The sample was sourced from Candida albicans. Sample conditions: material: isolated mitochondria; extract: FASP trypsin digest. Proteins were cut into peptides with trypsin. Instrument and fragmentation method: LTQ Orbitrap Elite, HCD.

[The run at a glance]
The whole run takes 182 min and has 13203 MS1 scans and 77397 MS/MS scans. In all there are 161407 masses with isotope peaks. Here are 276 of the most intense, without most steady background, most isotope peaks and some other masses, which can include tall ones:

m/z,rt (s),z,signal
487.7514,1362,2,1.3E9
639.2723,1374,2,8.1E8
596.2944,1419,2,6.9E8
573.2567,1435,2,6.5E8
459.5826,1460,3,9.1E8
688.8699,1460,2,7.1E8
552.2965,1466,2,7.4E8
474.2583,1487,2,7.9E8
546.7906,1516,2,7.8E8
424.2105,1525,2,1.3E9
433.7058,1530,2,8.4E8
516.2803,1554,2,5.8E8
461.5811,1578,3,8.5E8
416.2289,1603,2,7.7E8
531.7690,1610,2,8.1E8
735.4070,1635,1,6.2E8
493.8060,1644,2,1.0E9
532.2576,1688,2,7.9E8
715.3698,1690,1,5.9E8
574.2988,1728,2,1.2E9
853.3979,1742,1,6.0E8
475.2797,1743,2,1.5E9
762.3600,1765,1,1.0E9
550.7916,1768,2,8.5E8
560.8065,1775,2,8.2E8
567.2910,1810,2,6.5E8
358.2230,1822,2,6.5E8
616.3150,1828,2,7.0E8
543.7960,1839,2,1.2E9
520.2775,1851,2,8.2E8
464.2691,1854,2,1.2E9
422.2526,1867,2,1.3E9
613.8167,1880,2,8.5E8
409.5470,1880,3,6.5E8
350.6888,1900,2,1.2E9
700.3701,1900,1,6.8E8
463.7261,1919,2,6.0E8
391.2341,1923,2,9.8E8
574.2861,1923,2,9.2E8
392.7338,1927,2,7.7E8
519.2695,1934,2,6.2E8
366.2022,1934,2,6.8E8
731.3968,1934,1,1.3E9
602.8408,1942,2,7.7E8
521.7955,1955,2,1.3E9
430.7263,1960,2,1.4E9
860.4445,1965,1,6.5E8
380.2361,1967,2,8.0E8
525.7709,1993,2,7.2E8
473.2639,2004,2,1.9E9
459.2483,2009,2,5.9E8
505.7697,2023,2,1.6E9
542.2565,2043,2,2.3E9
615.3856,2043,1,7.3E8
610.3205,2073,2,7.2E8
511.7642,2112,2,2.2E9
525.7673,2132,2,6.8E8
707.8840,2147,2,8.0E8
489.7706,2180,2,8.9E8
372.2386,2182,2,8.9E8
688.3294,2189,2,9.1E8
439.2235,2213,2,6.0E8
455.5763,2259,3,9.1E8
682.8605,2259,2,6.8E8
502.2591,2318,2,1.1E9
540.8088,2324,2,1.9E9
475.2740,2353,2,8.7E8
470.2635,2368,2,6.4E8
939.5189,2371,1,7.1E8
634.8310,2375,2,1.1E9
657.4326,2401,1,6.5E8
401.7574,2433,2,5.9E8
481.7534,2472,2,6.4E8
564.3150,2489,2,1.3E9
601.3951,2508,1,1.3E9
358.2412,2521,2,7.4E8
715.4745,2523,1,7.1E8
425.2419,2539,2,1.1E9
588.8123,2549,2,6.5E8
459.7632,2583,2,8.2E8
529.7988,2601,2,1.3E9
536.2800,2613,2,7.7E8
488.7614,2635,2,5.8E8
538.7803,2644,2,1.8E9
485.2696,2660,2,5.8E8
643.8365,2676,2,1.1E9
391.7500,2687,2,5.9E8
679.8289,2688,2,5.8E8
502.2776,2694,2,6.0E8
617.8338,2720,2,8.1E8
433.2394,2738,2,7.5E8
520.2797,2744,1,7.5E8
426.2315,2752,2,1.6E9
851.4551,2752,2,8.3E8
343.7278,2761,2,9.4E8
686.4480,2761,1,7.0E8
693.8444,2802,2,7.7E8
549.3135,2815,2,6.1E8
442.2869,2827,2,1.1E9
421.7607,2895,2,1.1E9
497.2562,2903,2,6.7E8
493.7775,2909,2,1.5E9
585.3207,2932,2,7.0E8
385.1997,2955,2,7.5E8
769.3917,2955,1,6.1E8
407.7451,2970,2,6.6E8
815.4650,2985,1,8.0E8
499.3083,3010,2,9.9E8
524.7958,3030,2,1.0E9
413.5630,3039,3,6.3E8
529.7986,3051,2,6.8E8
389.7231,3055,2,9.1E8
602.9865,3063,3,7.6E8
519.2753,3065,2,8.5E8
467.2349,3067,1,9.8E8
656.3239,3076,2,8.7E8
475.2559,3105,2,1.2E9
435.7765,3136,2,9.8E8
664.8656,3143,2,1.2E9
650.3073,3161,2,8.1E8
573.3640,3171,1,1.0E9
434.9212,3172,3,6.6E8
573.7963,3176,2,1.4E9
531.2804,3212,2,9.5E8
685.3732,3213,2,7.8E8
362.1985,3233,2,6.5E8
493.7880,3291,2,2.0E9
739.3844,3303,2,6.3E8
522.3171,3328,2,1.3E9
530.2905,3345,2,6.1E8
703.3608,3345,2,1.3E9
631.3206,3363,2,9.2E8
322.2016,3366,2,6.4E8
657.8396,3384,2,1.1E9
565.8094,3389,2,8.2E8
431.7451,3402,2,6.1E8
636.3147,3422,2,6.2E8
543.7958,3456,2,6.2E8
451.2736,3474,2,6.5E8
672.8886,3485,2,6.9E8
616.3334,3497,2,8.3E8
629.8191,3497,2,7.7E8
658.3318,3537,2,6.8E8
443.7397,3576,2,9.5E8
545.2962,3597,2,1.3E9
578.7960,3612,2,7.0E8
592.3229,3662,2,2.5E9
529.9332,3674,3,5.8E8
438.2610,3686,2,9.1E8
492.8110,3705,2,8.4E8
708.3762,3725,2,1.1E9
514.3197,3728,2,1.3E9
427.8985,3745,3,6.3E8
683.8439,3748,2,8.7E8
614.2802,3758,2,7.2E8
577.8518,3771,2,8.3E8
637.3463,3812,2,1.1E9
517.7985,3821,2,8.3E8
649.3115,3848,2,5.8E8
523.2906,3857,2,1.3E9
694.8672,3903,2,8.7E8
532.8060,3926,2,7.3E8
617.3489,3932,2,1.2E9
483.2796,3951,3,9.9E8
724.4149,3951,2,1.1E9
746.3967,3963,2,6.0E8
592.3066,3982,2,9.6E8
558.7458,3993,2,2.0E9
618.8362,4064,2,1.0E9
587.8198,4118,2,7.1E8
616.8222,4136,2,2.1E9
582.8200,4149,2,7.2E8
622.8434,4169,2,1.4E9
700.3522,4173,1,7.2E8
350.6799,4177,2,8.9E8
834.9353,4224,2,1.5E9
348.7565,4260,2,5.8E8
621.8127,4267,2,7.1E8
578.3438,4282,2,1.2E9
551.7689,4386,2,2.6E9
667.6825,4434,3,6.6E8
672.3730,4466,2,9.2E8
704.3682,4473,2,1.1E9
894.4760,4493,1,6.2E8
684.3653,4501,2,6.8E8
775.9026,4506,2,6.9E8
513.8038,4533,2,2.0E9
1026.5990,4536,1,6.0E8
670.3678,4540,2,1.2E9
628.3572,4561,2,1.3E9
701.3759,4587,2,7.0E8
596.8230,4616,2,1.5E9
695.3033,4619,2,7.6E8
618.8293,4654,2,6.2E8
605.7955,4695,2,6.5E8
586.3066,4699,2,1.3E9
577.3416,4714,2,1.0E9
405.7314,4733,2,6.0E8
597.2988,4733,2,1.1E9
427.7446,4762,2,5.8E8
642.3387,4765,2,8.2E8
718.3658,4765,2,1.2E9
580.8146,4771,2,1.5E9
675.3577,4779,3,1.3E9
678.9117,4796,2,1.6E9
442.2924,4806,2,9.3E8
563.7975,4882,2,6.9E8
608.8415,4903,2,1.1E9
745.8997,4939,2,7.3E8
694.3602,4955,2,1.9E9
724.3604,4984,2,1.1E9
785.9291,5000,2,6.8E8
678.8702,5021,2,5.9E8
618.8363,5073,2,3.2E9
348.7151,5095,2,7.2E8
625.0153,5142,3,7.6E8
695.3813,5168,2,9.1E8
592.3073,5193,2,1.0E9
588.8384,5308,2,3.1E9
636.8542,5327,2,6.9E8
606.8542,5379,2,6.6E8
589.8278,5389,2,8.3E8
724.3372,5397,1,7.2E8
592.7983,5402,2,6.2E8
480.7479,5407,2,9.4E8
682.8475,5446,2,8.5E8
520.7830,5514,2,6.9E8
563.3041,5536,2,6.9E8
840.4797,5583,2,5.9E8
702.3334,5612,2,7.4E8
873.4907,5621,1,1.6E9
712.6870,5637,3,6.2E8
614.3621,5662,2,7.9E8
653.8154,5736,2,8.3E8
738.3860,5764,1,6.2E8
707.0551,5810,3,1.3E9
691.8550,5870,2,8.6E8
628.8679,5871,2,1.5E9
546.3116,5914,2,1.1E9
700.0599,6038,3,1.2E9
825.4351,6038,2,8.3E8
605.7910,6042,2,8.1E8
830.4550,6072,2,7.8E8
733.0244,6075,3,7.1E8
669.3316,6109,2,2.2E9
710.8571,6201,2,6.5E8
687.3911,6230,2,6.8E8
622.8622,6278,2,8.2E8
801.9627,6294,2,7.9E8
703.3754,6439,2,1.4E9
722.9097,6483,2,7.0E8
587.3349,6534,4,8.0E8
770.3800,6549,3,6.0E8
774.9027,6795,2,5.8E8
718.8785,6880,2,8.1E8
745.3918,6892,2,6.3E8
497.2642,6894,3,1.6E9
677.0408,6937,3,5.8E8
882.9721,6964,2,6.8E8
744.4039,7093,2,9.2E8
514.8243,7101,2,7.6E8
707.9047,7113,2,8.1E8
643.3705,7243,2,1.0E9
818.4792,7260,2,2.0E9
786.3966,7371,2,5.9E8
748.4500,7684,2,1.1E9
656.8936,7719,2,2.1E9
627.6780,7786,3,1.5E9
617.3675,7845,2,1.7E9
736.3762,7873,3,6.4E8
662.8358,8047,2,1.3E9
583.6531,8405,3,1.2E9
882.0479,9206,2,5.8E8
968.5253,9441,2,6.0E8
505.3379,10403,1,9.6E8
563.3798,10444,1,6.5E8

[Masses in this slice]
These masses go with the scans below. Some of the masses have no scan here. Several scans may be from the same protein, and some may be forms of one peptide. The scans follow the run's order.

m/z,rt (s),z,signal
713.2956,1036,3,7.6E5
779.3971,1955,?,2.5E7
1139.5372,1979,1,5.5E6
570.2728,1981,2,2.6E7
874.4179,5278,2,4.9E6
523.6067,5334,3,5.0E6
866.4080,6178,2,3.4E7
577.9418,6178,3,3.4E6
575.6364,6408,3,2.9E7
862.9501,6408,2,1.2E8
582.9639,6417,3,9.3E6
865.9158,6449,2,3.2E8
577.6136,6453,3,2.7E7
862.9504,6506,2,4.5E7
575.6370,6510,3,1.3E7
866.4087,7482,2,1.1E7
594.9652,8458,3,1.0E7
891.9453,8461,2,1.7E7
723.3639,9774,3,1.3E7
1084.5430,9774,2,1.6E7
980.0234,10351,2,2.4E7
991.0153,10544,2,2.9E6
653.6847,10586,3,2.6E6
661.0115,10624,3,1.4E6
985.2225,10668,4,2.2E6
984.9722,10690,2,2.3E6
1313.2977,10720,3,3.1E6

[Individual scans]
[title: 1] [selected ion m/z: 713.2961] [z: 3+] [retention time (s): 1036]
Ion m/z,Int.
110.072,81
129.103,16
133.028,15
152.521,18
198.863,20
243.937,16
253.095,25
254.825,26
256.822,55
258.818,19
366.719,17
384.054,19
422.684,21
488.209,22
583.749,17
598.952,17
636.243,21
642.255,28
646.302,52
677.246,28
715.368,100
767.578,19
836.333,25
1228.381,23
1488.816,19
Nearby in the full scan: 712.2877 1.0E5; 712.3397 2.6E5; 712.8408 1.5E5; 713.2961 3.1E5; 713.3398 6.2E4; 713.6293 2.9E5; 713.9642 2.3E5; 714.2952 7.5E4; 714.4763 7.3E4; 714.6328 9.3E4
Interpretation: no confident match

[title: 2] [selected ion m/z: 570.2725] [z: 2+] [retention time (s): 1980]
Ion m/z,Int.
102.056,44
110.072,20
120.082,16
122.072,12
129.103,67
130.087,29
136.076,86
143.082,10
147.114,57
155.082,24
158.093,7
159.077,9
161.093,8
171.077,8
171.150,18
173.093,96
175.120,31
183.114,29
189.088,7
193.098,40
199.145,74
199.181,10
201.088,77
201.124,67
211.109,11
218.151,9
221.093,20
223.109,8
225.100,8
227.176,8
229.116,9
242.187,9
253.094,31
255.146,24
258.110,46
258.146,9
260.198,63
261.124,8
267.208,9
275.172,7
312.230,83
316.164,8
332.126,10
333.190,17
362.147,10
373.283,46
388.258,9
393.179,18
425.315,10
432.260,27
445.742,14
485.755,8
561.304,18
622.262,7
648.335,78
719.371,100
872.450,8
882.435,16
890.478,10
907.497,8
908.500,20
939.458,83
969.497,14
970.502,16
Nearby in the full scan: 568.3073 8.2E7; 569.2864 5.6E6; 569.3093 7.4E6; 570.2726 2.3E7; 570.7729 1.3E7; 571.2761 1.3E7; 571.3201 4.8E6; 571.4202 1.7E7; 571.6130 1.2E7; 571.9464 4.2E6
Interpretation: AEGYASEVSAR - secure, 99%
From: ATP synthase subunit gamma (ATP3, A0A1D8PRY3)
Fragment matches: 102.056 Imm-E; 136.076 Imm-Y; 158.093 y1-NH3+; 173.093 a2+; 175.120 y1+; 201.088 b2+; 258.110 b3+; 258.146 internal VSA; 316.164 y3-NH3+; 333.190 y3+; 432.260 y4+; 561.304 y5+; 648.335 y6+; 719.371 y7+; 882.435 y8+; 939.458 y9+

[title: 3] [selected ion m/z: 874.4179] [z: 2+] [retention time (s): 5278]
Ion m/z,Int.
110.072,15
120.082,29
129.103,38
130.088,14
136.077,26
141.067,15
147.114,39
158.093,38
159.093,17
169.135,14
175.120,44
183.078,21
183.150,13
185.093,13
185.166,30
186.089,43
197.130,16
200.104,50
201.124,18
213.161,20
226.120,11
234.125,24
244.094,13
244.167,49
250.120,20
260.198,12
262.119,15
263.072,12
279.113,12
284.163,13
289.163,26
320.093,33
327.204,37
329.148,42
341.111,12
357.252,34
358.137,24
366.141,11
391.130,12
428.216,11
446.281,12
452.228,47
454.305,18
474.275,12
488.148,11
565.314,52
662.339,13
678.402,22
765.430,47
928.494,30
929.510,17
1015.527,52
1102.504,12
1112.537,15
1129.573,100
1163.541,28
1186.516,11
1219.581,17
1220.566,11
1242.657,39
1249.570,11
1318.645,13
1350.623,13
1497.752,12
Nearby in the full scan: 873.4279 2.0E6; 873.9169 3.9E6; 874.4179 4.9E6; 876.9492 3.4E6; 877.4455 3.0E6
Interpretation: NAGDM(ox)INSYSILYNR isolated at M+1 - secure, 99%
From: ATP synthase subunit gamma (ATP3, A0A1D8PRY3)
Fragment matches: 136.077 Imm-Y; 158.093 a2+; 175.120 y1+; 186.089 b2+; 201.124 internal SI; 244.094 internal AGD; 263.072 internal DM(ox); 289.163 y2+; 320.093 internal GDM(ox); 341.111 b4-NH3+; 358.137 b4+; 391.130 internal AGDM(ox); 452.228 y3+; 488.148 b5-NH3+; 565.314 y4+; 678.402 y5+; 765.430 y6+; 928.494 y7+; 1015.527 y8+; 1112.537 y9-NH3+; 1129.573 y9+; 1242.657 y10+; 1497.752 y13-CH4SO+

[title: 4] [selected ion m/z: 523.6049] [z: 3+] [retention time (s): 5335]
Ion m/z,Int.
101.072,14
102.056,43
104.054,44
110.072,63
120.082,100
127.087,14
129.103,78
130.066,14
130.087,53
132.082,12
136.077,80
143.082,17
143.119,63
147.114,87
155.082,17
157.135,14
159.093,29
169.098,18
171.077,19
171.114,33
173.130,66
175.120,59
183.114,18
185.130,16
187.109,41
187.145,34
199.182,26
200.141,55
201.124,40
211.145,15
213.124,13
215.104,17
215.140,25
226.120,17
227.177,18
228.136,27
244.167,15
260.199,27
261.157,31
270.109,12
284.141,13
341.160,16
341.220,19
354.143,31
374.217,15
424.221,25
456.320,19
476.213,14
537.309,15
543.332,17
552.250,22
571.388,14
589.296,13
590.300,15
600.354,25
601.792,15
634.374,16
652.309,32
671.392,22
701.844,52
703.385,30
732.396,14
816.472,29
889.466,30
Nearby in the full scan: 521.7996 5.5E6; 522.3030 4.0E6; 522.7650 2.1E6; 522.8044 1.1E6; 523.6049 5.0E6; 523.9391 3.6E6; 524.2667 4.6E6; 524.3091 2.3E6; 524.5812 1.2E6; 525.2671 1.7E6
Interpretation: LGNYENVEILYNK - probable, 90%
From: ATP synthase subunit gamma (ATP3, A0A1D8PRY3)
Fragment matches: 102.056 Imm-E; 129.103 y1-H2O+; 130.087 y1-NH3+; 136.077 Imm-Y; 143.119 a2+; 147.114 y1+; 171.114 b2+; 261.157 y2+; 424.221 y3+; 537.309 y4+

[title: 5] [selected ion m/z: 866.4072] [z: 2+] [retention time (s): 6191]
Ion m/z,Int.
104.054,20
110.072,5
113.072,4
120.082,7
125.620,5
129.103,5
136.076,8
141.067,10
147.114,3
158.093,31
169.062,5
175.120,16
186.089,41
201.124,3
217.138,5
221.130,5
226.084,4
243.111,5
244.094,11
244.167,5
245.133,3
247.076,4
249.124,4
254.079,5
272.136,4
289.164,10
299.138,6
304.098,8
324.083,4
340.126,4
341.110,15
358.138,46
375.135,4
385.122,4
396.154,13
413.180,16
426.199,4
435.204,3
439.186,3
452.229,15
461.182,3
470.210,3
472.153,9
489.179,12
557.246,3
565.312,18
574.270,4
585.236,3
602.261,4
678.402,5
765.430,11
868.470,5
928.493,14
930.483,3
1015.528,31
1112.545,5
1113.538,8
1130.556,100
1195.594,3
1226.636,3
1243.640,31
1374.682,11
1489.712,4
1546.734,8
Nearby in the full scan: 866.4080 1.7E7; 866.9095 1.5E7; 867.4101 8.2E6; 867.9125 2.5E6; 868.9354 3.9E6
Interpretation: NAGDMIN(deam)SYSILYNR - secure, 99%
From: ATP synthase subunit gamma (ATP3, A0A1D8PRY3)
Fragment matches: 104.054 Imm-M; 136.076 Imm-Y; 158.093 a2+; 169.062 b2-NH3+; 175.120 y1+; 186.089 b2+; 201.124 internal SI; 217.138 internal MI-CO; 226.084 b3-NH3+; 243.111 b3+; 244.094 internal AGD; 245.133 internal MI; 247.076 internal DM; 272.136 y2-NH3+; 289.164 y2+; 304.098 internal GDM; 340.126 b4-H2O+; 341.110 b4-NH3+; 358.138 b4+; 375.135 internal AGDM; 435.204 y3-NH3+; 452.229 y3+; 461.182 a5+; 472.153 b5-NH3+; 489.179 b5+; 565.312 y4+; 574.270 a6+; 585.236 b6-NH3+; 602.261 b6+; 678.402 y5+; 765.430 y6+; 928.493 y7+; 1015.528 y8+; 1112.545 y9-H2O+; 1113.538 y9-NH3+; 1130.556 y9+; 1243.640 y10+; 1374.682 y11+; 1489.712 y12+; 1546.734 y13+

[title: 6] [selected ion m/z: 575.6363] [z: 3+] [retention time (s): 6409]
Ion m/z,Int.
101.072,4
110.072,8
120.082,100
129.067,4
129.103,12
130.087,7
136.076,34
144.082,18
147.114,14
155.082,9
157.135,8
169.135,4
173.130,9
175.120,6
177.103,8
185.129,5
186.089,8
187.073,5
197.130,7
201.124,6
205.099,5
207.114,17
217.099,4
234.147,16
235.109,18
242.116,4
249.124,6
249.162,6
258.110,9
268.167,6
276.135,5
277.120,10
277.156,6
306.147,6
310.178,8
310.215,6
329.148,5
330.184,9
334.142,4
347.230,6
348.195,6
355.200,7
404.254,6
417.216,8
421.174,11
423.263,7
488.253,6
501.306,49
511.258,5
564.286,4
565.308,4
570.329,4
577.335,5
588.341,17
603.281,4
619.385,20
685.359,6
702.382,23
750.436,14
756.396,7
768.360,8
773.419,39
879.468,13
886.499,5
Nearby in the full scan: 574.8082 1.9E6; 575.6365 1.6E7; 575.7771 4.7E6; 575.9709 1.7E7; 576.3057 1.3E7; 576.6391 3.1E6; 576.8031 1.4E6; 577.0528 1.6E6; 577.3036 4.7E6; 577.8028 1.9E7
Interpretation: FSIYAADAIANSPGLSK - secure, 99%
From: ATP synthase subunit gamma (ATP3, A0A1D8PRY3)
Fragment matches: 120.082 Imm-F; 129.103 y1-H2O+; 130.087 y1-NH3+; 136.076 Imm-Y; 147.114 y1+; 155.082 internal PG; 157.135 internal AI-CO; 173.130 internal SI-CO; 185.129 internal AI; 186.089 internal AN; 187.073 internal AD; 201.124 internal SI; 207.114 a2+; 217.099 b2-H2O+; 234.147 y2+; 235.109 b2+; 242.116 internal SPG; 249.162 internal IY-CO; 258.110 internal AAD; 268.167 internal PGL; 277.156 internal IY; 306.147 internal YAA; 329.148 internal AADA; 330.184 b3-H2O+; 347.230 y3+; 348.195 b3+; 355.200 internal SPGL; 404.254 y4+; 421.174 internal YAAD; 501.306 y5+; 511.258 b4+; 564.286 b5-H2O+; 570.329 y6-H2O+; 588.341 y6+; 685.359 y7-NH3+; 702.382 y7+; 756.396 y8-NH3+; 768.360 b7+; 773.419 y8+; 886.499 y9+

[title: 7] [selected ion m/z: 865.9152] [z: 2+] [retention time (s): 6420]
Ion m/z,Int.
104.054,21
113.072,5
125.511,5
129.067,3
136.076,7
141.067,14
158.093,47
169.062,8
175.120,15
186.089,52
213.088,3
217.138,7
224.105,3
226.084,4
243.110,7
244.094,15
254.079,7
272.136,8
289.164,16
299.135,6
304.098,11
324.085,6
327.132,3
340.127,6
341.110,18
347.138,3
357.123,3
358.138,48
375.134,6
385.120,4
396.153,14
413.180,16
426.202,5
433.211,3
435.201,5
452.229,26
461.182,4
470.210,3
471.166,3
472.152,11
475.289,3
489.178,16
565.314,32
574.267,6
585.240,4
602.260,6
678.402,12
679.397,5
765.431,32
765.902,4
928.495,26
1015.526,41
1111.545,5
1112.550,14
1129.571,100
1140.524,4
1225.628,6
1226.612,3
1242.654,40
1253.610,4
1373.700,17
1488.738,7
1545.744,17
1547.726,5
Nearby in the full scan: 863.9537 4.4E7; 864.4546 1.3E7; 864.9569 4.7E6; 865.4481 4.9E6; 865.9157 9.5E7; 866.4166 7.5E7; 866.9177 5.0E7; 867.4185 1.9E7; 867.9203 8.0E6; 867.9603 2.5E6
Relative to scan 5, the neutral mass is about 0.98 Da lighter. Shared peaks include that scan's y1+, y2+, y3+, y4+, y5+, y6+, y7+ and y8+. Moved by the same mass: scan 5's y9+ to 1129.571, y10+ to 1242.654, y11+ to 1373.700, y12+ to 1488.738, y13+ to 1545.744.
Interpretation: NAGDMINSYSILYNR - secure, 99%
From: ATP synthase subunit gamma (ATP3, A0A1D8PRY3)
Fragment matches: 104.054 Imm-M; 129.067 internal AG; 136.076 Imm-Y; 158.093 a2+; 169.062 b2-NH3+; 175.120 y1+; 186.089 b2+; 226.084 b3-NH3+; 243.110 b3+; 244.094 internal AGD; 272.136 y2-NH3+; 289.164 y2+; 304.098 internal GDM; 340.127 b4-H2O+; 341.110 b4-NH3+; 358.138 b4+; 375.134 internal AGDM; 435.201 y3-NH3+; 452.229 y3+; 461.182 a5+; 471.166 b5-H2O+; 472.152 b5-NH3+; 489.178 b5+; 565.314 y4+; 574.267 a6+; 585.240 b6-NH3+; 602.260 b6+; 678.402 y5+; 765.431 y6+; 928.495 y7+; 1015.526 y8+; 1112.550 y9-NH3+; 1129.571 y9+; 1225.628 y10-NH3+; 1242.654 y10+; 1373.700 y11+; 1488.738 y12+; 1545.744 y13+

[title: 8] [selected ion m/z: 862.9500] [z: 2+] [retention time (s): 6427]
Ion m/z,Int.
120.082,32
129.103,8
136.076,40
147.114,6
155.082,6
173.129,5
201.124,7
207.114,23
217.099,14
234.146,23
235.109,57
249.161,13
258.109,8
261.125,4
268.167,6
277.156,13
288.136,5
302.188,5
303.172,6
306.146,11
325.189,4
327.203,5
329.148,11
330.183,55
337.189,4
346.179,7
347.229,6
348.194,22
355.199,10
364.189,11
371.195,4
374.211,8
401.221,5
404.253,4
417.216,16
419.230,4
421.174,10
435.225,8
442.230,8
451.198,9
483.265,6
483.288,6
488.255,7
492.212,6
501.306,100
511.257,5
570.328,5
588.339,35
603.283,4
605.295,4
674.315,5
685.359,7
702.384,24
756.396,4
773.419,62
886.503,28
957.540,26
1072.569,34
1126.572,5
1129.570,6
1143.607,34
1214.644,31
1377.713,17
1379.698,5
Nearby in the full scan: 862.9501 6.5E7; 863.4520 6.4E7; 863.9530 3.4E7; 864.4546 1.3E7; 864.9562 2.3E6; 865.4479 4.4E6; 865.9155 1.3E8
The same neutral mass as scan 6, in a different charge state and at about the same time. The peaks in common include that scan's y2+, y3+, y4+, y5+, y6+, y7+, y8+ and y9+.
Interpretation: FSIYAADAIANSPGLSK - secure, 99%
From: ATP synthase subunit gamma (ATP3, A0A1D8PRY3)
Fragment matches: 120.082 Imm-F; 129.103 y1-H2O+; 136.076 Imm-Y; 147.114 y1+; 155.082 internal PG; 173.129 internal SI-CO; 201.124 internal SI; 207.114 a2+; 217.099 b2-H2O+; 234.146 y2+; 235.109 b2+; 249.161 internal IY-CO; 258.109 internal AAD; 268.167 internal PGL; 277.156 internal IY; 306.146 internal YAA; 329.148 internal AADA; 330.183 b3-H2O+; 346.179 internal SIY-H2O; 347.229 y3+; 348.194 b3+; 355.199 internal SPGL; 364.189 internal SIY; 371.195 internal ADAI; 404.253 y4+; 419.230 internal IYAA; 421.174 internal YAAD; 435.225 internal SIYA; 483.265 a4+; 501.306 y5+; 511.257 b4+; 570.328 y6-H2O+; 588.339 y6+; 685.359 y7-NH3+; 702.384 y7+; 756.396 y8-NH3+; 773.419 y8+; 886.503 y9+; 957.540 y10+; 1072.569 y11+; 1126.572 y12-NH3+; 1143.607 y12+; 1214.644 y13+; 1377.713 y14+

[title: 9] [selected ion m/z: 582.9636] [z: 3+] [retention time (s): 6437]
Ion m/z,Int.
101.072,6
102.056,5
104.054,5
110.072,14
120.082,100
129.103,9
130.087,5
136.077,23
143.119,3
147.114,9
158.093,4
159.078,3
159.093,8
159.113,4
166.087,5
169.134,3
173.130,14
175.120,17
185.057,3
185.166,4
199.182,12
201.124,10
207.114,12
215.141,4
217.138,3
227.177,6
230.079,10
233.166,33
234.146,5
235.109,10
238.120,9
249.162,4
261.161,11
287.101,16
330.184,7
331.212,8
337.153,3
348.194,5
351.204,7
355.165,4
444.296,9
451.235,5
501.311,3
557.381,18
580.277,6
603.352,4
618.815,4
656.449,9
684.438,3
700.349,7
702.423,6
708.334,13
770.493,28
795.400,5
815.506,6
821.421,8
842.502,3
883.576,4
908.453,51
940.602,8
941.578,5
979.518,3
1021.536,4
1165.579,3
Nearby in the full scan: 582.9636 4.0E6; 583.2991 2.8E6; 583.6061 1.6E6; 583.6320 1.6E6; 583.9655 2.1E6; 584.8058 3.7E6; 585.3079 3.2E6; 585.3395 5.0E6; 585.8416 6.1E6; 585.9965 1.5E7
Interpretation: no reliable match

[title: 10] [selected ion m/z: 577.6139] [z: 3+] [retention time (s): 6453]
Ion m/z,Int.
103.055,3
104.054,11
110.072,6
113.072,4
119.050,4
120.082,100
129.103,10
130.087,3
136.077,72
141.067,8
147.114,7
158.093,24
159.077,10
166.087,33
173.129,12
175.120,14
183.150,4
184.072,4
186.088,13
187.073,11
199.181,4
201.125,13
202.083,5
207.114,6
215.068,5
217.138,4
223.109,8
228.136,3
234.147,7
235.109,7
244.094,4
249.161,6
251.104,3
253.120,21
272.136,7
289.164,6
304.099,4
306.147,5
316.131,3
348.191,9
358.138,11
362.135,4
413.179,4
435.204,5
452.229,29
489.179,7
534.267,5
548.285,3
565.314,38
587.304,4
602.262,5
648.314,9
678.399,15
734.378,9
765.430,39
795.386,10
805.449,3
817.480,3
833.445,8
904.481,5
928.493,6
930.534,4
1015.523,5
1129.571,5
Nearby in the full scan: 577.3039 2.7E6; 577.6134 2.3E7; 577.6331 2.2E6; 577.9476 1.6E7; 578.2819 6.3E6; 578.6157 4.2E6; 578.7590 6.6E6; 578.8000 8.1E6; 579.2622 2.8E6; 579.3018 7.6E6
The same neutral mass as scan 7, in a different charge state. Shared peaks include that scan's y2+, y3+, y4+, y5+, y6+, y7+, y8+ and y9+.
Interpretation: NAGDMINSYSILYNR - secure, 99%
From: ATP synthase subunit gamma (ATP3, A0A1D8PRY3)
Fragment matches: 104.054 Imm-M; 136.077 Imm-Y; 158.093 a2+; 173.129 internal SI-CO; 175.120 y1+; 184.072 internal NS-H2O; 186.088 b2+; 201.125 internal SI; 202.083 internal NS; 223.109 internal SY-CO; 228.136 internal IN; 244.094 internal AGD; 251.104 internal SY; 272.136 y2-NH3+; 289.164 y2+; 304.099 internal GDM; 358.138 b4+; 435.204 y3-NH3+; 452.229 y3+; 489.179 b5+; 548.285 y4-NH3+; 565.314 y4+; 602.262 b6+; 678.399 y5+; 765.430 y6+; 928.493 y7+; 1015.523 y8+; 1129.571 y9+

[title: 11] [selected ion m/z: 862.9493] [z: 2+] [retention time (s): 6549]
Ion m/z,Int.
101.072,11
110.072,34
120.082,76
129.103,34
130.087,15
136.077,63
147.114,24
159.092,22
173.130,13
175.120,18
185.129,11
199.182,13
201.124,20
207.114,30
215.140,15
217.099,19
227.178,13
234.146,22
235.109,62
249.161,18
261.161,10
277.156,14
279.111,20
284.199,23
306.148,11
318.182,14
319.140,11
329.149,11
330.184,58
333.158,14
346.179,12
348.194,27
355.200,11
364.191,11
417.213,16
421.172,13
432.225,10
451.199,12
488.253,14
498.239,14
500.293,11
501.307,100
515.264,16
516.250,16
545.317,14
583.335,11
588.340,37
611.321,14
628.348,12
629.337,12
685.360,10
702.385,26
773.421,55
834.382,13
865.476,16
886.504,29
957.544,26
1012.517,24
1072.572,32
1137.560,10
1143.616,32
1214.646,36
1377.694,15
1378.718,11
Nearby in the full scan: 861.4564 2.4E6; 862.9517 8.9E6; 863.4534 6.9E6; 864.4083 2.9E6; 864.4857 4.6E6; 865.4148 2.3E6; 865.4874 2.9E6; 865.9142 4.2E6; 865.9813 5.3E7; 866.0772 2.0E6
The same precursor as scan 8, but 2 min later. The peaks in common include scan 8's y6+, y7+, y8+, y9+, y10+, y11+, y12+ and y13+.
Interpretation: FSIYAADAIANSPGLSK - secure, 99%
From: ATP synthase subunit gamma (ATP3, A0A1D8PRY3)
Fragment matches: 120.082 Imm-F; 129.103 y1-H2O+; 130.087 y1-NH3+; 136.077 Imm-Y; 147.114 y1+; 173.130 internal SI-CO; 185.129 internal AI; 201.124 internal SI; 207.114 a2+; 217.099 b2-H2O+; 234.146 y2+; 235.109 b2+; 249.161 internal IY-CO; 277.156 internal IY; 306.148 internal YAA; 329.149 internal AADA; 330.184 b3-H2O+; 346.179 internal SIY-H2O; 348.194 b3+; 355.200 internal SPGL; 364.191 internal SIY; 421.172 internal YAAD; 501.307 y5+; 588.340 y6+; 685.360 y7-NH3+; 702.385 y7+; 773.421 y8+; 886.504 y9+; 957.544 y10+; 1072.572 y11+; 1137.560 b11+; 1143.616 y12+; 1214.646 y13+

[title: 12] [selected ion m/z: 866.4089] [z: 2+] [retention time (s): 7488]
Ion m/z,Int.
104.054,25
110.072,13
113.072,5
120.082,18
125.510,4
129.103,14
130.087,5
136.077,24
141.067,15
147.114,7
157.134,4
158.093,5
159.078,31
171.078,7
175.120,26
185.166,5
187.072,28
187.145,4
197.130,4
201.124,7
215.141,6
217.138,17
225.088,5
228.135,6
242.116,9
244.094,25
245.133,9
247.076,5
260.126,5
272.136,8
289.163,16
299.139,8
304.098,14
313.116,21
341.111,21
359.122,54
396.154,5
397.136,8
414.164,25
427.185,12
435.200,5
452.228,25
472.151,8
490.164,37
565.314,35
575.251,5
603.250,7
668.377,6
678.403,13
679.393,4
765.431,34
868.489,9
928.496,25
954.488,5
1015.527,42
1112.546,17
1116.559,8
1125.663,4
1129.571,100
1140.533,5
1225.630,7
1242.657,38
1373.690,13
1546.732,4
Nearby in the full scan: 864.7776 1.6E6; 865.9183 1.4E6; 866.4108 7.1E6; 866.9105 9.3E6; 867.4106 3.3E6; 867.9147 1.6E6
The same precursor as scan 5, but 22 min later. A modification may sit on another residue here, which would move the fragments between the two sites. Shared peaks include scan 5's y1+, y2+, y3+, y4+, y5+, y6+, y7+ and y8+.
Interpretation: N(deam)AGDMINSYSILYNR - secure, 98%
From: ATP synthase subunit gamma (ATP3, A0A1D8PRY3)
Fragment matches: 104.054 Imm-M; 136.077 Imm-Y; 158.093 y1-NH3+; 159.078 a2+; 175.120 y1+; 187.072 b2+; 201.124 internal SI; 217.138 internal MI-CO; 228.135 internal IN; 244.094 b3+; 245.133 internal MI; 247.076 internal DM; 272.136 y2-NH3+; 289.163 y2+; 304.098 internal GDM; 341.111 b4-H2O+; 359.122 b4+; 435.200 y3-NH3+; 452.228 y3+; 472.151 b5-H2O+; 490.164 b5+; 565.314 y4+; 575.251 a6+; 603.250 b6+; 678.403 y5+; 765.431 y6+; 928.496 y7+; 1015.527 y8+; 1112.546 y9-NH3+; 1129.571 y9+; 1225.630 y10-NH3+; 1242.657 y10+; 1373.690 y11+

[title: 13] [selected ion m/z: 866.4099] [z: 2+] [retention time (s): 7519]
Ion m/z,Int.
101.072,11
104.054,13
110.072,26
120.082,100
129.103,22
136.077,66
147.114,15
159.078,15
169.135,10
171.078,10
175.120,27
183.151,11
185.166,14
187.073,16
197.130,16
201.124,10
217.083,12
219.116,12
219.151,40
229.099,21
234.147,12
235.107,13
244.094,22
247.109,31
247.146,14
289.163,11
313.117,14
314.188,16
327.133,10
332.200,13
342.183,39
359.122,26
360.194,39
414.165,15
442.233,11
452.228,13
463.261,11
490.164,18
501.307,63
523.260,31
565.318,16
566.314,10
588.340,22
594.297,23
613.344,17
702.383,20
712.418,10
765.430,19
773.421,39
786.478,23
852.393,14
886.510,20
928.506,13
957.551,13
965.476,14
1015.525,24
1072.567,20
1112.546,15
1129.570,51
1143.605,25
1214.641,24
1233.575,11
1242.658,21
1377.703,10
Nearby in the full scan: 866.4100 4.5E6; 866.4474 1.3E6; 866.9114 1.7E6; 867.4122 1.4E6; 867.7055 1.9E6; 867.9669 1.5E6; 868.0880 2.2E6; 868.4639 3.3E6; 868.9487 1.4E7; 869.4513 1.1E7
Same precursor as scan 12. The peaks in common include that scan's y1+, y2+, y3+, y4+, y6+, y8+, y9+ and y10+.
Interpretation: N(deam)AGDMINSYSILYNR - secure, 98%
From: ATP synthase subunit gamma (ATP3, A0A1D8PRY3)
Fragment matches: 104.054 Imm-M; 136.077 Imm-Y; 159.078 a2+; 175.120 y1+; 187.073 b2+; 244.094 b3+; 289.163 y2+; 359.122 b4+; 452.228 y3+; 490.164 b5+; 565.318 y4+; 765.430 y6+; 1015.525 y8+; 1112.546 y9-NH3+; 1129.570 y9+; 1242.658 y10+

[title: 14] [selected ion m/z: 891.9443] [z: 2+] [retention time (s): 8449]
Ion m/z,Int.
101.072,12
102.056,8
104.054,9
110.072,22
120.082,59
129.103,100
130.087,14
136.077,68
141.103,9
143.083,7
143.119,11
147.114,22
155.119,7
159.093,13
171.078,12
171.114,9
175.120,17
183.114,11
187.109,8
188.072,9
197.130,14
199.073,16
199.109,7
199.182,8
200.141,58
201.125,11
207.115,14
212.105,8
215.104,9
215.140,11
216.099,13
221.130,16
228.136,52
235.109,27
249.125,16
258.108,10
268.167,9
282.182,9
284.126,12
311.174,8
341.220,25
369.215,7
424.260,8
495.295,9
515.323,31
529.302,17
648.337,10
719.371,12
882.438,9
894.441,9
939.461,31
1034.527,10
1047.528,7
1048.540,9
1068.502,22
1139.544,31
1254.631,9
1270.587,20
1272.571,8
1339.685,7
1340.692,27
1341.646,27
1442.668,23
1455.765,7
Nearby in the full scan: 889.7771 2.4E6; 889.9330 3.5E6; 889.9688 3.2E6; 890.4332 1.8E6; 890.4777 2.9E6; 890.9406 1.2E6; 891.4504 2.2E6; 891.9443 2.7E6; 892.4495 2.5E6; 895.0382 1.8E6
Compared with scan 2, this peptide measures about 643.34 Da heavier. Recurring here: that scan's y1+, y6+, y7+, y8+ and y9+.
Interpretation: NLLTAMAEGYASEVSAR - secure, 99%
From: ATP synthase subunit gamma (ATP3, A0A1D8PRY3)
Fragment matches: 102.056 Imm-E; 104.054 Imm-M; 136.077 Imm-Y; 175.120 y1+; 200.141 a2+; 228.136 b2+; 258.108 internal AEG; 341.220 b3+; 424.260 b4-H2O+; 495.295 b5-H2O+; 648.337 y6+; 719.371 y7+; 882.438 y8+; 939.461 y9+; 1068.502 y10+; 1139.544 y11+; 1270.587 y12+; 1442.668 y14+

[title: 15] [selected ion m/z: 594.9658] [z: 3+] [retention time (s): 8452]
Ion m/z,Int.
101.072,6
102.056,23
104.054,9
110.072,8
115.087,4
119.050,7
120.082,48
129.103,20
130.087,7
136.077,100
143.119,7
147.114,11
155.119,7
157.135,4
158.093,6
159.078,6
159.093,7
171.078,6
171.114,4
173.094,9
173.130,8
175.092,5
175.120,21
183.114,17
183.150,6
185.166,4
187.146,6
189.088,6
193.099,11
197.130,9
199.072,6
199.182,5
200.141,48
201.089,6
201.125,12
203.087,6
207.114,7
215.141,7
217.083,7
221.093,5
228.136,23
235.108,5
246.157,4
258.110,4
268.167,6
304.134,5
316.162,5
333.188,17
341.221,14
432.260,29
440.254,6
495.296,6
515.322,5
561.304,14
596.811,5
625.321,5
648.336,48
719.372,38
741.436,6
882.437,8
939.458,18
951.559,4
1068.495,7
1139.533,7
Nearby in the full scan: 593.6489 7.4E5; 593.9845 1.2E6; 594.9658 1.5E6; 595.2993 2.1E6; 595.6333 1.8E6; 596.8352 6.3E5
Same neutral mass as scan 14, in a different charge state and at about the same time. Recurring here: scan 14's b3+, y1+, y6+, y7+, y8+, y9+, y10+ and y11+.
Interpretation: NLLTAMAEGYASEVSAR - secure, 99%
From: ATP synthase subunit gamma (ATP3, A0A1D8PRY3)
Fragment matches: 102.056 Imm-E; 104.054 Imm-M; 136.077 Imm-Y; 158.093 y1-NH3+; 159.078 internal AS; 173.094 internal TA; 175.092 internal AM-CO; 175.120 y1+; 187.146 internal LT-CO; 189.088 internal SE-CO; 193.099 internal GY-CO; 197.130 internal LT-H2O; 199.072 internal SE-H2O; 200.141 a2+; 201.089 internal AE; 203.087 internal AM; 207.114 internal YA-CO; 215.141 internal LT; 217.083 internal SE; 221.093 internal GY; 228.136 b2+; 235.108 internal YA; 246.157 y2+; 258.110 internal AEG; 304.134 internal TAM; 316.162 y3-NH3+; 333.188 y3+; 341.221 b3+; 432.260 y4+; 495.296 b5-H2O+; 561.304 y5+; 648.336 y6+; 719.372 y7+; 882.437 y8+; 939.458 y9+; 1068.495 y10+; 1139.533 y11+

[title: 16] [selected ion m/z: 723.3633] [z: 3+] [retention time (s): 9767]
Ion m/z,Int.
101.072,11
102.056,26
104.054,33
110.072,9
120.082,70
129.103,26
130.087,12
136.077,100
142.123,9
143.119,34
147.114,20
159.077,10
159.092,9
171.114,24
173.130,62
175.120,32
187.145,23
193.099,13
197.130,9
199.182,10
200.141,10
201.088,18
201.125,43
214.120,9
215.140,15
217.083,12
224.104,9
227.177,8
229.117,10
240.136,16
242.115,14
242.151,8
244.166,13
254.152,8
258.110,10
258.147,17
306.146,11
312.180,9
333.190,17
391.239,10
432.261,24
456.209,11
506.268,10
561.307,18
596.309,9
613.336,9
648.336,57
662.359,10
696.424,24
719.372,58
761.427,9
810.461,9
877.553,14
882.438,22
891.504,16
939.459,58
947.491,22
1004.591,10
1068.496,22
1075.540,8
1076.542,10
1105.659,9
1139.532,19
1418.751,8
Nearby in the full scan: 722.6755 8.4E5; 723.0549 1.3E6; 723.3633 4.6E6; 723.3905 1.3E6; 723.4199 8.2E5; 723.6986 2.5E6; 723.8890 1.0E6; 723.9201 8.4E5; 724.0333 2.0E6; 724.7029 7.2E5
Compared with scan 15, the neutral mass is about 385.19 Da heavier. The peaks in common include that scan's y4+, y5+, y6+, y7+, y8+, y9+, y10+ and y11+. Shifted by that mass: that scan's b2+ to 613.336 (b6+ here).
Interpretation: SLANNLLTAMAEGYASEVSAR - secure, 99%
From: ATP synthase subunit gamma (ATP3, A0A1D8PRY3)
Fragment matches: 102.056 Imm-E; 104.054 Imm-M; 136.077 Imm-Y; 159.077 internal AS; 173.130 a2+; 175.120 y1+; 187.145 internal LT-CO; 197.130 internal LT-H2O; 199.182 internal LL-CO; 201.088 internal AE; 201.125 b2+; 215.140 internal LT; 217.083 internal SE; 227.177 internal LL; 240.136 internal VSA-H2O; 244.166 a3+; 254.152 b3-H2O+; 258.110 internal AEG; 258.147 internal VSA; 333.190 y3+; 432.261 y4+; 561.307 y5+; 596.309 b6-NH3+; 613.336 b6+; 648.336 y6+; 719.372 y7+; 882.438 y8+; 939.459 y9+; 1068.496 y10+; 1139.532 y11+

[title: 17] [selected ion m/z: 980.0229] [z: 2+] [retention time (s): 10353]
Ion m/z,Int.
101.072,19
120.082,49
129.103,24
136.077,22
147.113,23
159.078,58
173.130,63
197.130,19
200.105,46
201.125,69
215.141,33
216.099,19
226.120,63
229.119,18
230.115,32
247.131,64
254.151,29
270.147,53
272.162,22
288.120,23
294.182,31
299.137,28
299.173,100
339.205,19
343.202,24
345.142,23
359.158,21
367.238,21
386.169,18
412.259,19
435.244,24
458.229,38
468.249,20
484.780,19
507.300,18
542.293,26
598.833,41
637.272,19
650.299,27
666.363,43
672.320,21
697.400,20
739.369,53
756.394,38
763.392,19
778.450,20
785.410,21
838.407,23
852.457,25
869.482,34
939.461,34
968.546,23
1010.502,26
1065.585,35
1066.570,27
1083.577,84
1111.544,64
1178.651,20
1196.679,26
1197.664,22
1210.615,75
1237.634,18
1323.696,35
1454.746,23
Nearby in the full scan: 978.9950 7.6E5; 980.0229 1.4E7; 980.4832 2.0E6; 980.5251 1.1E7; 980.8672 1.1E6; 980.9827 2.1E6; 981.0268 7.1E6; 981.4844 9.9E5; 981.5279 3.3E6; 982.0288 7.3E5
Interpretation: QAVITNELVDIITGASSLD - secure, 99%
From: ATP synthase subunit gamma (ATP3, A0A1D8PRY3)
Fragment matches: 101.072 a1+; 200.105 b2+; 216.099 internal GAS; 229.119 y2-H2O+; 230.115 internal TGA; 247.131 y2+; 254.151 internal ITG-H2O; 272.162 internal ITG; 299.173 b3+; 343.202 internal ITGA; 345.142 internal TNE; 412.259 b4+; 458.229 internal ITNE; 650.299 y7+; 739.369 b7-NH3+; 756.394 b7+; 763.392 y8+; 852.457 b8-NH3+; 869.482 b8+; 968.546 b9+; 1083.577 b10+; 1178.651 b11-H2O+

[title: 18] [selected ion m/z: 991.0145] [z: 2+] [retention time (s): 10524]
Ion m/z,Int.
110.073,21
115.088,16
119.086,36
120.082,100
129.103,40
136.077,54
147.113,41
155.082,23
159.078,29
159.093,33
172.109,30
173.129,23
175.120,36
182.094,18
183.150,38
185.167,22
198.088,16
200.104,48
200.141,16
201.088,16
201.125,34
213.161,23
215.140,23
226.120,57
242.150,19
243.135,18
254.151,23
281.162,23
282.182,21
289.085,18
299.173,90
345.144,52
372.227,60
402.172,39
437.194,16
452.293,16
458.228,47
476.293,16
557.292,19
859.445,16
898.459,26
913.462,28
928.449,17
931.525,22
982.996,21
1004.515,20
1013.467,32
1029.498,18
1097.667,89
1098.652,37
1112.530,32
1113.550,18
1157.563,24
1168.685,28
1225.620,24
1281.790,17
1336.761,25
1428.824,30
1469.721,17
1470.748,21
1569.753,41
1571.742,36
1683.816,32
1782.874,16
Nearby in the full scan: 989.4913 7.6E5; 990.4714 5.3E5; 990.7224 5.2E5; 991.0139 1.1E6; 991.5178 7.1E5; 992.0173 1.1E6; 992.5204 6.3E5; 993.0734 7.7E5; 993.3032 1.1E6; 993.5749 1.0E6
Interpretation: QAVITNELVDIITGASSLD with a sodium ion in place of a proton (+21.982 Da); the site is not settled - outside chance, 30%
From: ATP synthase subunit gamma (ATP3, A0A1D8PRY3), if the peptide is right
Fragment matches: 172.109 a2+; 182.094 b2-H2O+; 200.104 b2+; 281.162 b3-H2O+; 299.173 b3+; 898.459 y9+; 1013.467 y10+; 1112.530 y11+; 1225.620 y12+; 1569.753 y15+

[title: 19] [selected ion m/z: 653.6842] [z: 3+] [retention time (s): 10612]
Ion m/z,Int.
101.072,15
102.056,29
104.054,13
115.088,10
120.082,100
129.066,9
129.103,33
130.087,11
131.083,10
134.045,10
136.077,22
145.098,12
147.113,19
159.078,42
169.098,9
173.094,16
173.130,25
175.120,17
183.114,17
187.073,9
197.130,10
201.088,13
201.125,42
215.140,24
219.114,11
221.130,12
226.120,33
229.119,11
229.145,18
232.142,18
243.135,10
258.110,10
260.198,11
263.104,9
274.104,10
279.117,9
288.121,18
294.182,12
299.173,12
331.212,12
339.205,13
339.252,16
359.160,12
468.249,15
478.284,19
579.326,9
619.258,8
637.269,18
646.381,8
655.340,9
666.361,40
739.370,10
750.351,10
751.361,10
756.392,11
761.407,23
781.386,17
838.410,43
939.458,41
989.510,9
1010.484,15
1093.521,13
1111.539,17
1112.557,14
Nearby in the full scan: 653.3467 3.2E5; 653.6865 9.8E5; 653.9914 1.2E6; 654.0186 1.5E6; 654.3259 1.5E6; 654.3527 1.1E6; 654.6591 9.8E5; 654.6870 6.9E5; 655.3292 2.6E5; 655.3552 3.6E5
Interpretation: QAVITNELVDIITGASSLD - uncertain, 60%
From: ATP synthase subunit gamma (ATP3, A0A1D8PRY3), if the peptide is right
Fragment matches: 101.072 a1+; 102.056 Imm-E; 134.045 y1+; 229.119 y2-H2O+; 299.173 b3+; 739.370 b7-NH3+; 756.392 b7+
Looks chimeric with: TGEAFMIVTATGDSTFVGR, charge 3, m/z 653.99; its peaks: 159.078 b2+; 175.120 y1+; 232.142 y2+; 288.121 b3+; 579.326 y5+; 637.269 b6+; 666.361 y6+; 750.351 b7+; 781.386 y7+; 838.410 y8+; 939.458 y9+; 1010.484 y10+; 1111.539 y11+

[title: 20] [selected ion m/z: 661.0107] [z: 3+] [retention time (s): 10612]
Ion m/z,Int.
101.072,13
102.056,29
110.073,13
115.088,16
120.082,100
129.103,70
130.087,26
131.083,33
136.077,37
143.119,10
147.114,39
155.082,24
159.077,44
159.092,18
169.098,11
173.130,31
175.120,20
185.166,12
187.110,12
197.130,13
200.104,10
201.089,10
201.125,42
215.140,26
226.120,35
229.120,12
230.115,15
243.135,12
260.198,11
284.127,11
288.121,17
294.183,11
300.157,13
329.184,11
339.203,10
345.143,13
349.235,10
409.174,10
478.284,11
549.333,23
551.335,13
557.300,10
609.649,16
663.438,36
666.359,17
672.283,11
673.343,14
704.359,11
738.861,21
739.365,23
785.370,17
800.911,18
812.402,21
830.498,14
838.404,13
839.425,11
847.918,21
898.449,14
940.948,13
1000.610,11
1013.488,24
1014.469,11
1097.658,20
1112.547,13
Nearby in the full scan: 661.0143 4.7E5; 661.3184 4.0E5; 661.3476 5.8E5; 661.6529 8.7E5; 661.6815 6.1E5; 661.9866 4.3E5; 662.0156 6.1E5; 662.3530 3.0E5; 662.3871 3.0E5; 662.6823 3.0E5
Interpretation: QAVITNELVDIITGASSLD and a sodium ion in place of a proton (+21.982 Da), position not fixed by the fragments - uncertain, 40%; or TAETKQVKVENSTSM(ox)ALK - outside chance, 5%
Another sequence also explains some of the peaks.
From: ATP synthase subunit gamma (ATP3, A0A1D8PRY3), if the peptide is right
Fragment matches for the leading candidate: 101.072 a1+; 102.056 Imm-E; 200.104 b2+; 672.283 y7+; 739.365 b7-NH3+; 785.370 y8+; 898.449 y9+; 1013.488 y10+; 1112.547 y11+

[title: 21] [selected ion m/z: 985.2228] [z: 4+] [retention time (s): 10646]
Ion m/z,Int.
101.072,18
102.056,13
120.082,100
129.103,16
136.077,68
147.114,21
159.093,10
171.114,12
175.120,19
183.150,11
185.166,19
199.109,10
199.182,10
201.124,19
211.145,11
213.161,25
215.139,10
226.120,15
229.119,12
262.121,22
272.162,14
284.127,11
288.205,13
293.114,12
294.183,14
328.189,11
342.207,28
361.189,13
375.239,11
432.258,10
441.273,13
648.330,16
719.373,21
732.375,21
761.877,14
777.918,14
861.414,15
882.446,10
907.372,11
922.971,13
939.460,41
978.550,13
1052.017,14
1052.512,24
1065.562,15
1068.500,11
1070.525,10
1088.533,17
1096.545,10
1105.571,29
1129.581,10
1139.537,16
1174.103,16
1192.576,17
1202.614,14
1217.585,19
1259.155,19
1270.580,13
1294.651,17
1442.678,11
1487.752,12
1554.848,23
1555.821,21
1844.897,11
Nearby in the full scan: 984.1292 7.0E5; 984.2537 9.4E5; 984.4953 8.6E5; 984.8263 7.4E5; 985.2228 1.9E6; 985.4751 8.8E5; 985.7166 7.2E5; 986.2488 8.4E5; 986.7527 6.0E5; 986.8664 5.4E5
Interpretation: YELENEEITSDVAQFSLANNLLTAMAEGYASEVSAR isolated at M+2 - favoured, 65%; or YELENEEITSDVAQFSLANN(deam)LLTAMAEGYASEVSAR isolated at M+1 - outside chance, 10%; or YELENEEITSDVAQFSLAN(deam)NLLTAMAEGYASEVSAR isolated at M+1 - outside chance, 10%
Either deamidation, or the instrument picked a heavier isotope.
From: ATP synthase subunit gamma (ATP3, A0A1D8PRY3)
Fragment matches for the leading candidate: 101.072 Imm-Q; 102.056 Imm-E; 120.082 Imm-F; 136.077 Imm-Y; 175.120 y1+; 272.162 internal SLA; 293.114 b2+; 432.258 y4+; 648.330 y6+; 719.373 y7+; 907.372 b7+; 939.460 y9+; 1068.500 y10+; 1139.537 y11+; 1270.580 y12+

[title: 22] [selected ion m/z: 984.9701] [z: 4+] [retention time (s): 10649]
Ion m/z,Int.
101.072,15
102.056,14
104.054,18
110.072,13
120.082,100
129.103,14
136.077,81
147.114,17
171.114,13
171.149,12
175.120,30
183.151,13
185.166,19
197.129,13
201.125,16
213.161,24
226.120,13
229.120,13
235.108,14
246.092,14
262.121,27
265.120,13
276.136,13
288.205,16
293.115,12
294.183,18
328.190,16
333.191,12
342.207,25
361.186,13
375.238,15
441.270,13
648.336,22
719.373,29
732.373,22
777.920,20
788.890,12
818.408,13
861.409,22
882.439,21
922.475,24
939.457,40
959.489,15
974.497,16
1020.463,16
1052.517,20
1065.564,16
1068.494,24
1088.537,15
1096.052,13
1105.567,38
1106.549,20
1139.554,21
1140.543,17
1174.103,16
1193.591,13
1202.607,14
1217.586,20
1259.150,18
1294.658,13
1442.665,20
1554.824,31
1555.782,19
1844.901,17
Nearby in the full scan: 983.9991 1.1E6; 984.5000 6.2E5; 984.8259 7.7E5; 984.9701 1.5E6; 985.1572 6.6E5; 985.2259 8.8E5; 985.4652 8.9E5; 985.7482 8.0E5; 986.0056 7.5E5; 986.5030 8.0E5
Interpretation: YELENEEITSDVAQFSLANN(deam)LLTAMAEGYASEVSAR - outside chance, 30%; or YELENEEITSDVAQFSLAN(deam)NLLTAMAEGYASEVSAR - outside chance, 25%; or YELENEEITSDVAQFSLANNLLTAMAEGYASEVSAR isolated at M+1 - outside chance, 20%; or YELENEEITSDVAQ(deam)FSLANNLLTAMAEGYASEVSAR - outside chance, 5%
Either deamidation, or the instrument picked a heavier isotope.
From: ATP synthase subunit gamma (ATP3, A0A1D8PRY3)
Fragment matches for the leading candidate: 101.072 Imm-Q; 102.056 Imm-E; 104.054 Imm-M; 120.082 Imm-F; 136.077 Imm-Y; 175.120 y1+; 265.120 a2+; 293.115 b2+; 333.191 y3+; 342.207 internal N(deam)LL; 648.336 y6+; 719.373 y7+; 882.439 y8+; 939.457 y9+; 1020.463 b8+; 1068.494 y10+; 1139.554 y11+; 1442.665 y14+

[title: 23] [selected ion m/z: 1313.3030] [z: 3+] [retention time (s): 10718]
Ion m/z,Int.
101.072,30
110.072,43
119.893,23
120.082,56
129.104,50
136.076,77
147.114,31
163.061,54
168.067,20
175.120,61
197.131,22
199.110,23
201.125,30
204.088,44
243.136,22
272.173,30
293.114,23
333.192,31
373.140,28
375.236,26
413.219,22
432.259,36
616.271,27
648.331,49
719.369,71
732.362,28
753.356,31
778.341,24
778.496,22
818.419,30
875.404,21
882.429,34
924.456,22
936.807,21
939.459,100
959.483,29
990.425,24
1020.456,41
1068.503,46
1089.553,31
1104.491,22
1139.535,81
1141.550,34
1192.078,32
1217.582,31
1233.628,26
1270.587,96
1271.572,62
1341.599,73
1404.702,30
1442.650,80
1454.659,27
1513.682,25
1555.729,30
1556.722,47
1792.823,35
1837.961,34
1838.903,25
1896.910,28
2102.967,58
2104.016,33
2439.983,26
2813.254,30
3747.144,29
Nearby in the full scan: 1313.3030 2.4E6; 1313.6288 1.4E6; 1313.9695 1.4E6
Interpretation: YELENEEITSDVAQFSLANNLLTAMAEGYASEVSAR isolated at M+2 - probable, 85%
From: ATP synthase subunit gamma (ATP3, A0A1D8PRY3)
Fragment matches: 101.072 Imm-Q; 120.082 Imm-F; 136.076 Imm-Y; 175.120 y1+; 201.125 internal SL; 243.136 internal EL; 293.114 b2+; 333.192 y3+; 413.219 internal LANN; 432.259 y4+; 648.331 y6+; 719.369 y7+; 882.429 y8+; 939.459 y9+; 1020.456 b8+; 1068.503 y10+; 1104.491 b9-NH3+; 1139.535 y11+; 1270.587 y12+; 1341.599 y13+; 1442.650 y14+; 1555.729 y15+; 1556.722 y15+ isotope; 1896.910 y18+

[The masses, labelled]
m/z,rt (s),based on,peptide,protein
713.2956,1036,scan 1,unknown,-
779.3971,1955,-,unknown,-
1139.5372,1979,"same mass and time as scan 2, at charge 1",AEGYASEVSAR,ATP3
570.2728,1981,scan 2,AEGYASEVSAR,ATP3
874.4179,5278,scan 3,NAGDM(ox)INSYSILYNR isolated at M+1,ATP3
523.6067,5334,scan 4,LGNYENVEILYNK,ATP3
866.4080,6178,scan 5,NAGDMIN(deam)SYSILYNR,ATP3
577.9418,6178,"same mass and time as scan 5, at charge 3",NAGDMIN(deam)SYSILYNR,ATP3
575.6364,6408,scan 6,FSIYAADAIANSPGLSK,ATP3
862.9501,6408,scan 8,FSIYAADAIANSPGLSK,ATP3
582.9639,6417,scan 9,unknown,-
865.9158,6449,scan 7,NAGDMINSYSILYNR,ATP3
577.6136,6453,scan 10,NAGDMINSYSILYNR,ATP3
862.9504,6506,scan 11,FSIYAADAIANSPGLSK,ATP3
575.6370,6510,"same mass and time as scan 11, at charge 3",FSIYAADAIANSPGLSK,ATP3
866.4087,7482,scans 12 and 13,N(deam)AGDMINSYSILYNR,ATP3
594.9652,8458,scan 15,NLLTAMAEGYASEVSAR,ATP3
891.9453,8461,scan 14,NLLTAMAEGYASEVSAR,ATP3
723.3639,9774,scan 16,SLANNLLTAMAEGYASEVSAR,ATP3
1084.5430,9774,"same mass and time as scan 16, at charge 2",SLANNLLTAMAEGYASEVSAR,ATP3
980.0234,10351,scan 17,QAVITNELVDIITGASSLD,ATP3
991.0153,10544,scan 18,QAVITNELVDIITGASSLD with a sodium ion in place of a proton (+21.982 Da); the site is not settled (only a guess),"ATP3, if the peptide is right"
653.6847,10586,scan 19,QAVITNELVDIITGASSLD (uncertain),"ATP3, if the peptide is right"
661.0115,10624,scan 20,"QAVITNELVDIITGASSLD, carrying a sodium ion in place of a proton (+21.982 Da) at an undetermined site (only a guess)","ATP3, if the peptide is right"
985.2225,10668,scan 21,YELENEEITSDVAQFSLANNLLTAMAEGYASEVSAR isolated at M+2 (uncertain),ATP3
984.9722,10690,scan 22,YELENEEITSDVAQFSLANN(deam)LLTAMAEGYASEVSAR (uncertain),ATP3
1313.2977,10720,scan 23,YELENEEITSDVAQFSLANNLLTAMAEGYASEVSAR isolated at M+2,ATP3

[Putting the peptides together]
- Scans 2, 3, 4, 5, 6, 7, 8, 10, 11, 12, 13, 14, 15, 16, 17, 21, 22 and 23: 8 peptides of ATP synthase subunit gamma (ATP3, A0A1D8PRY3). These scans cover residues 173-185, 197-249, 259-273 and 276-294 of its 294 residues. Scans 18, 19 and 20 may belong here too.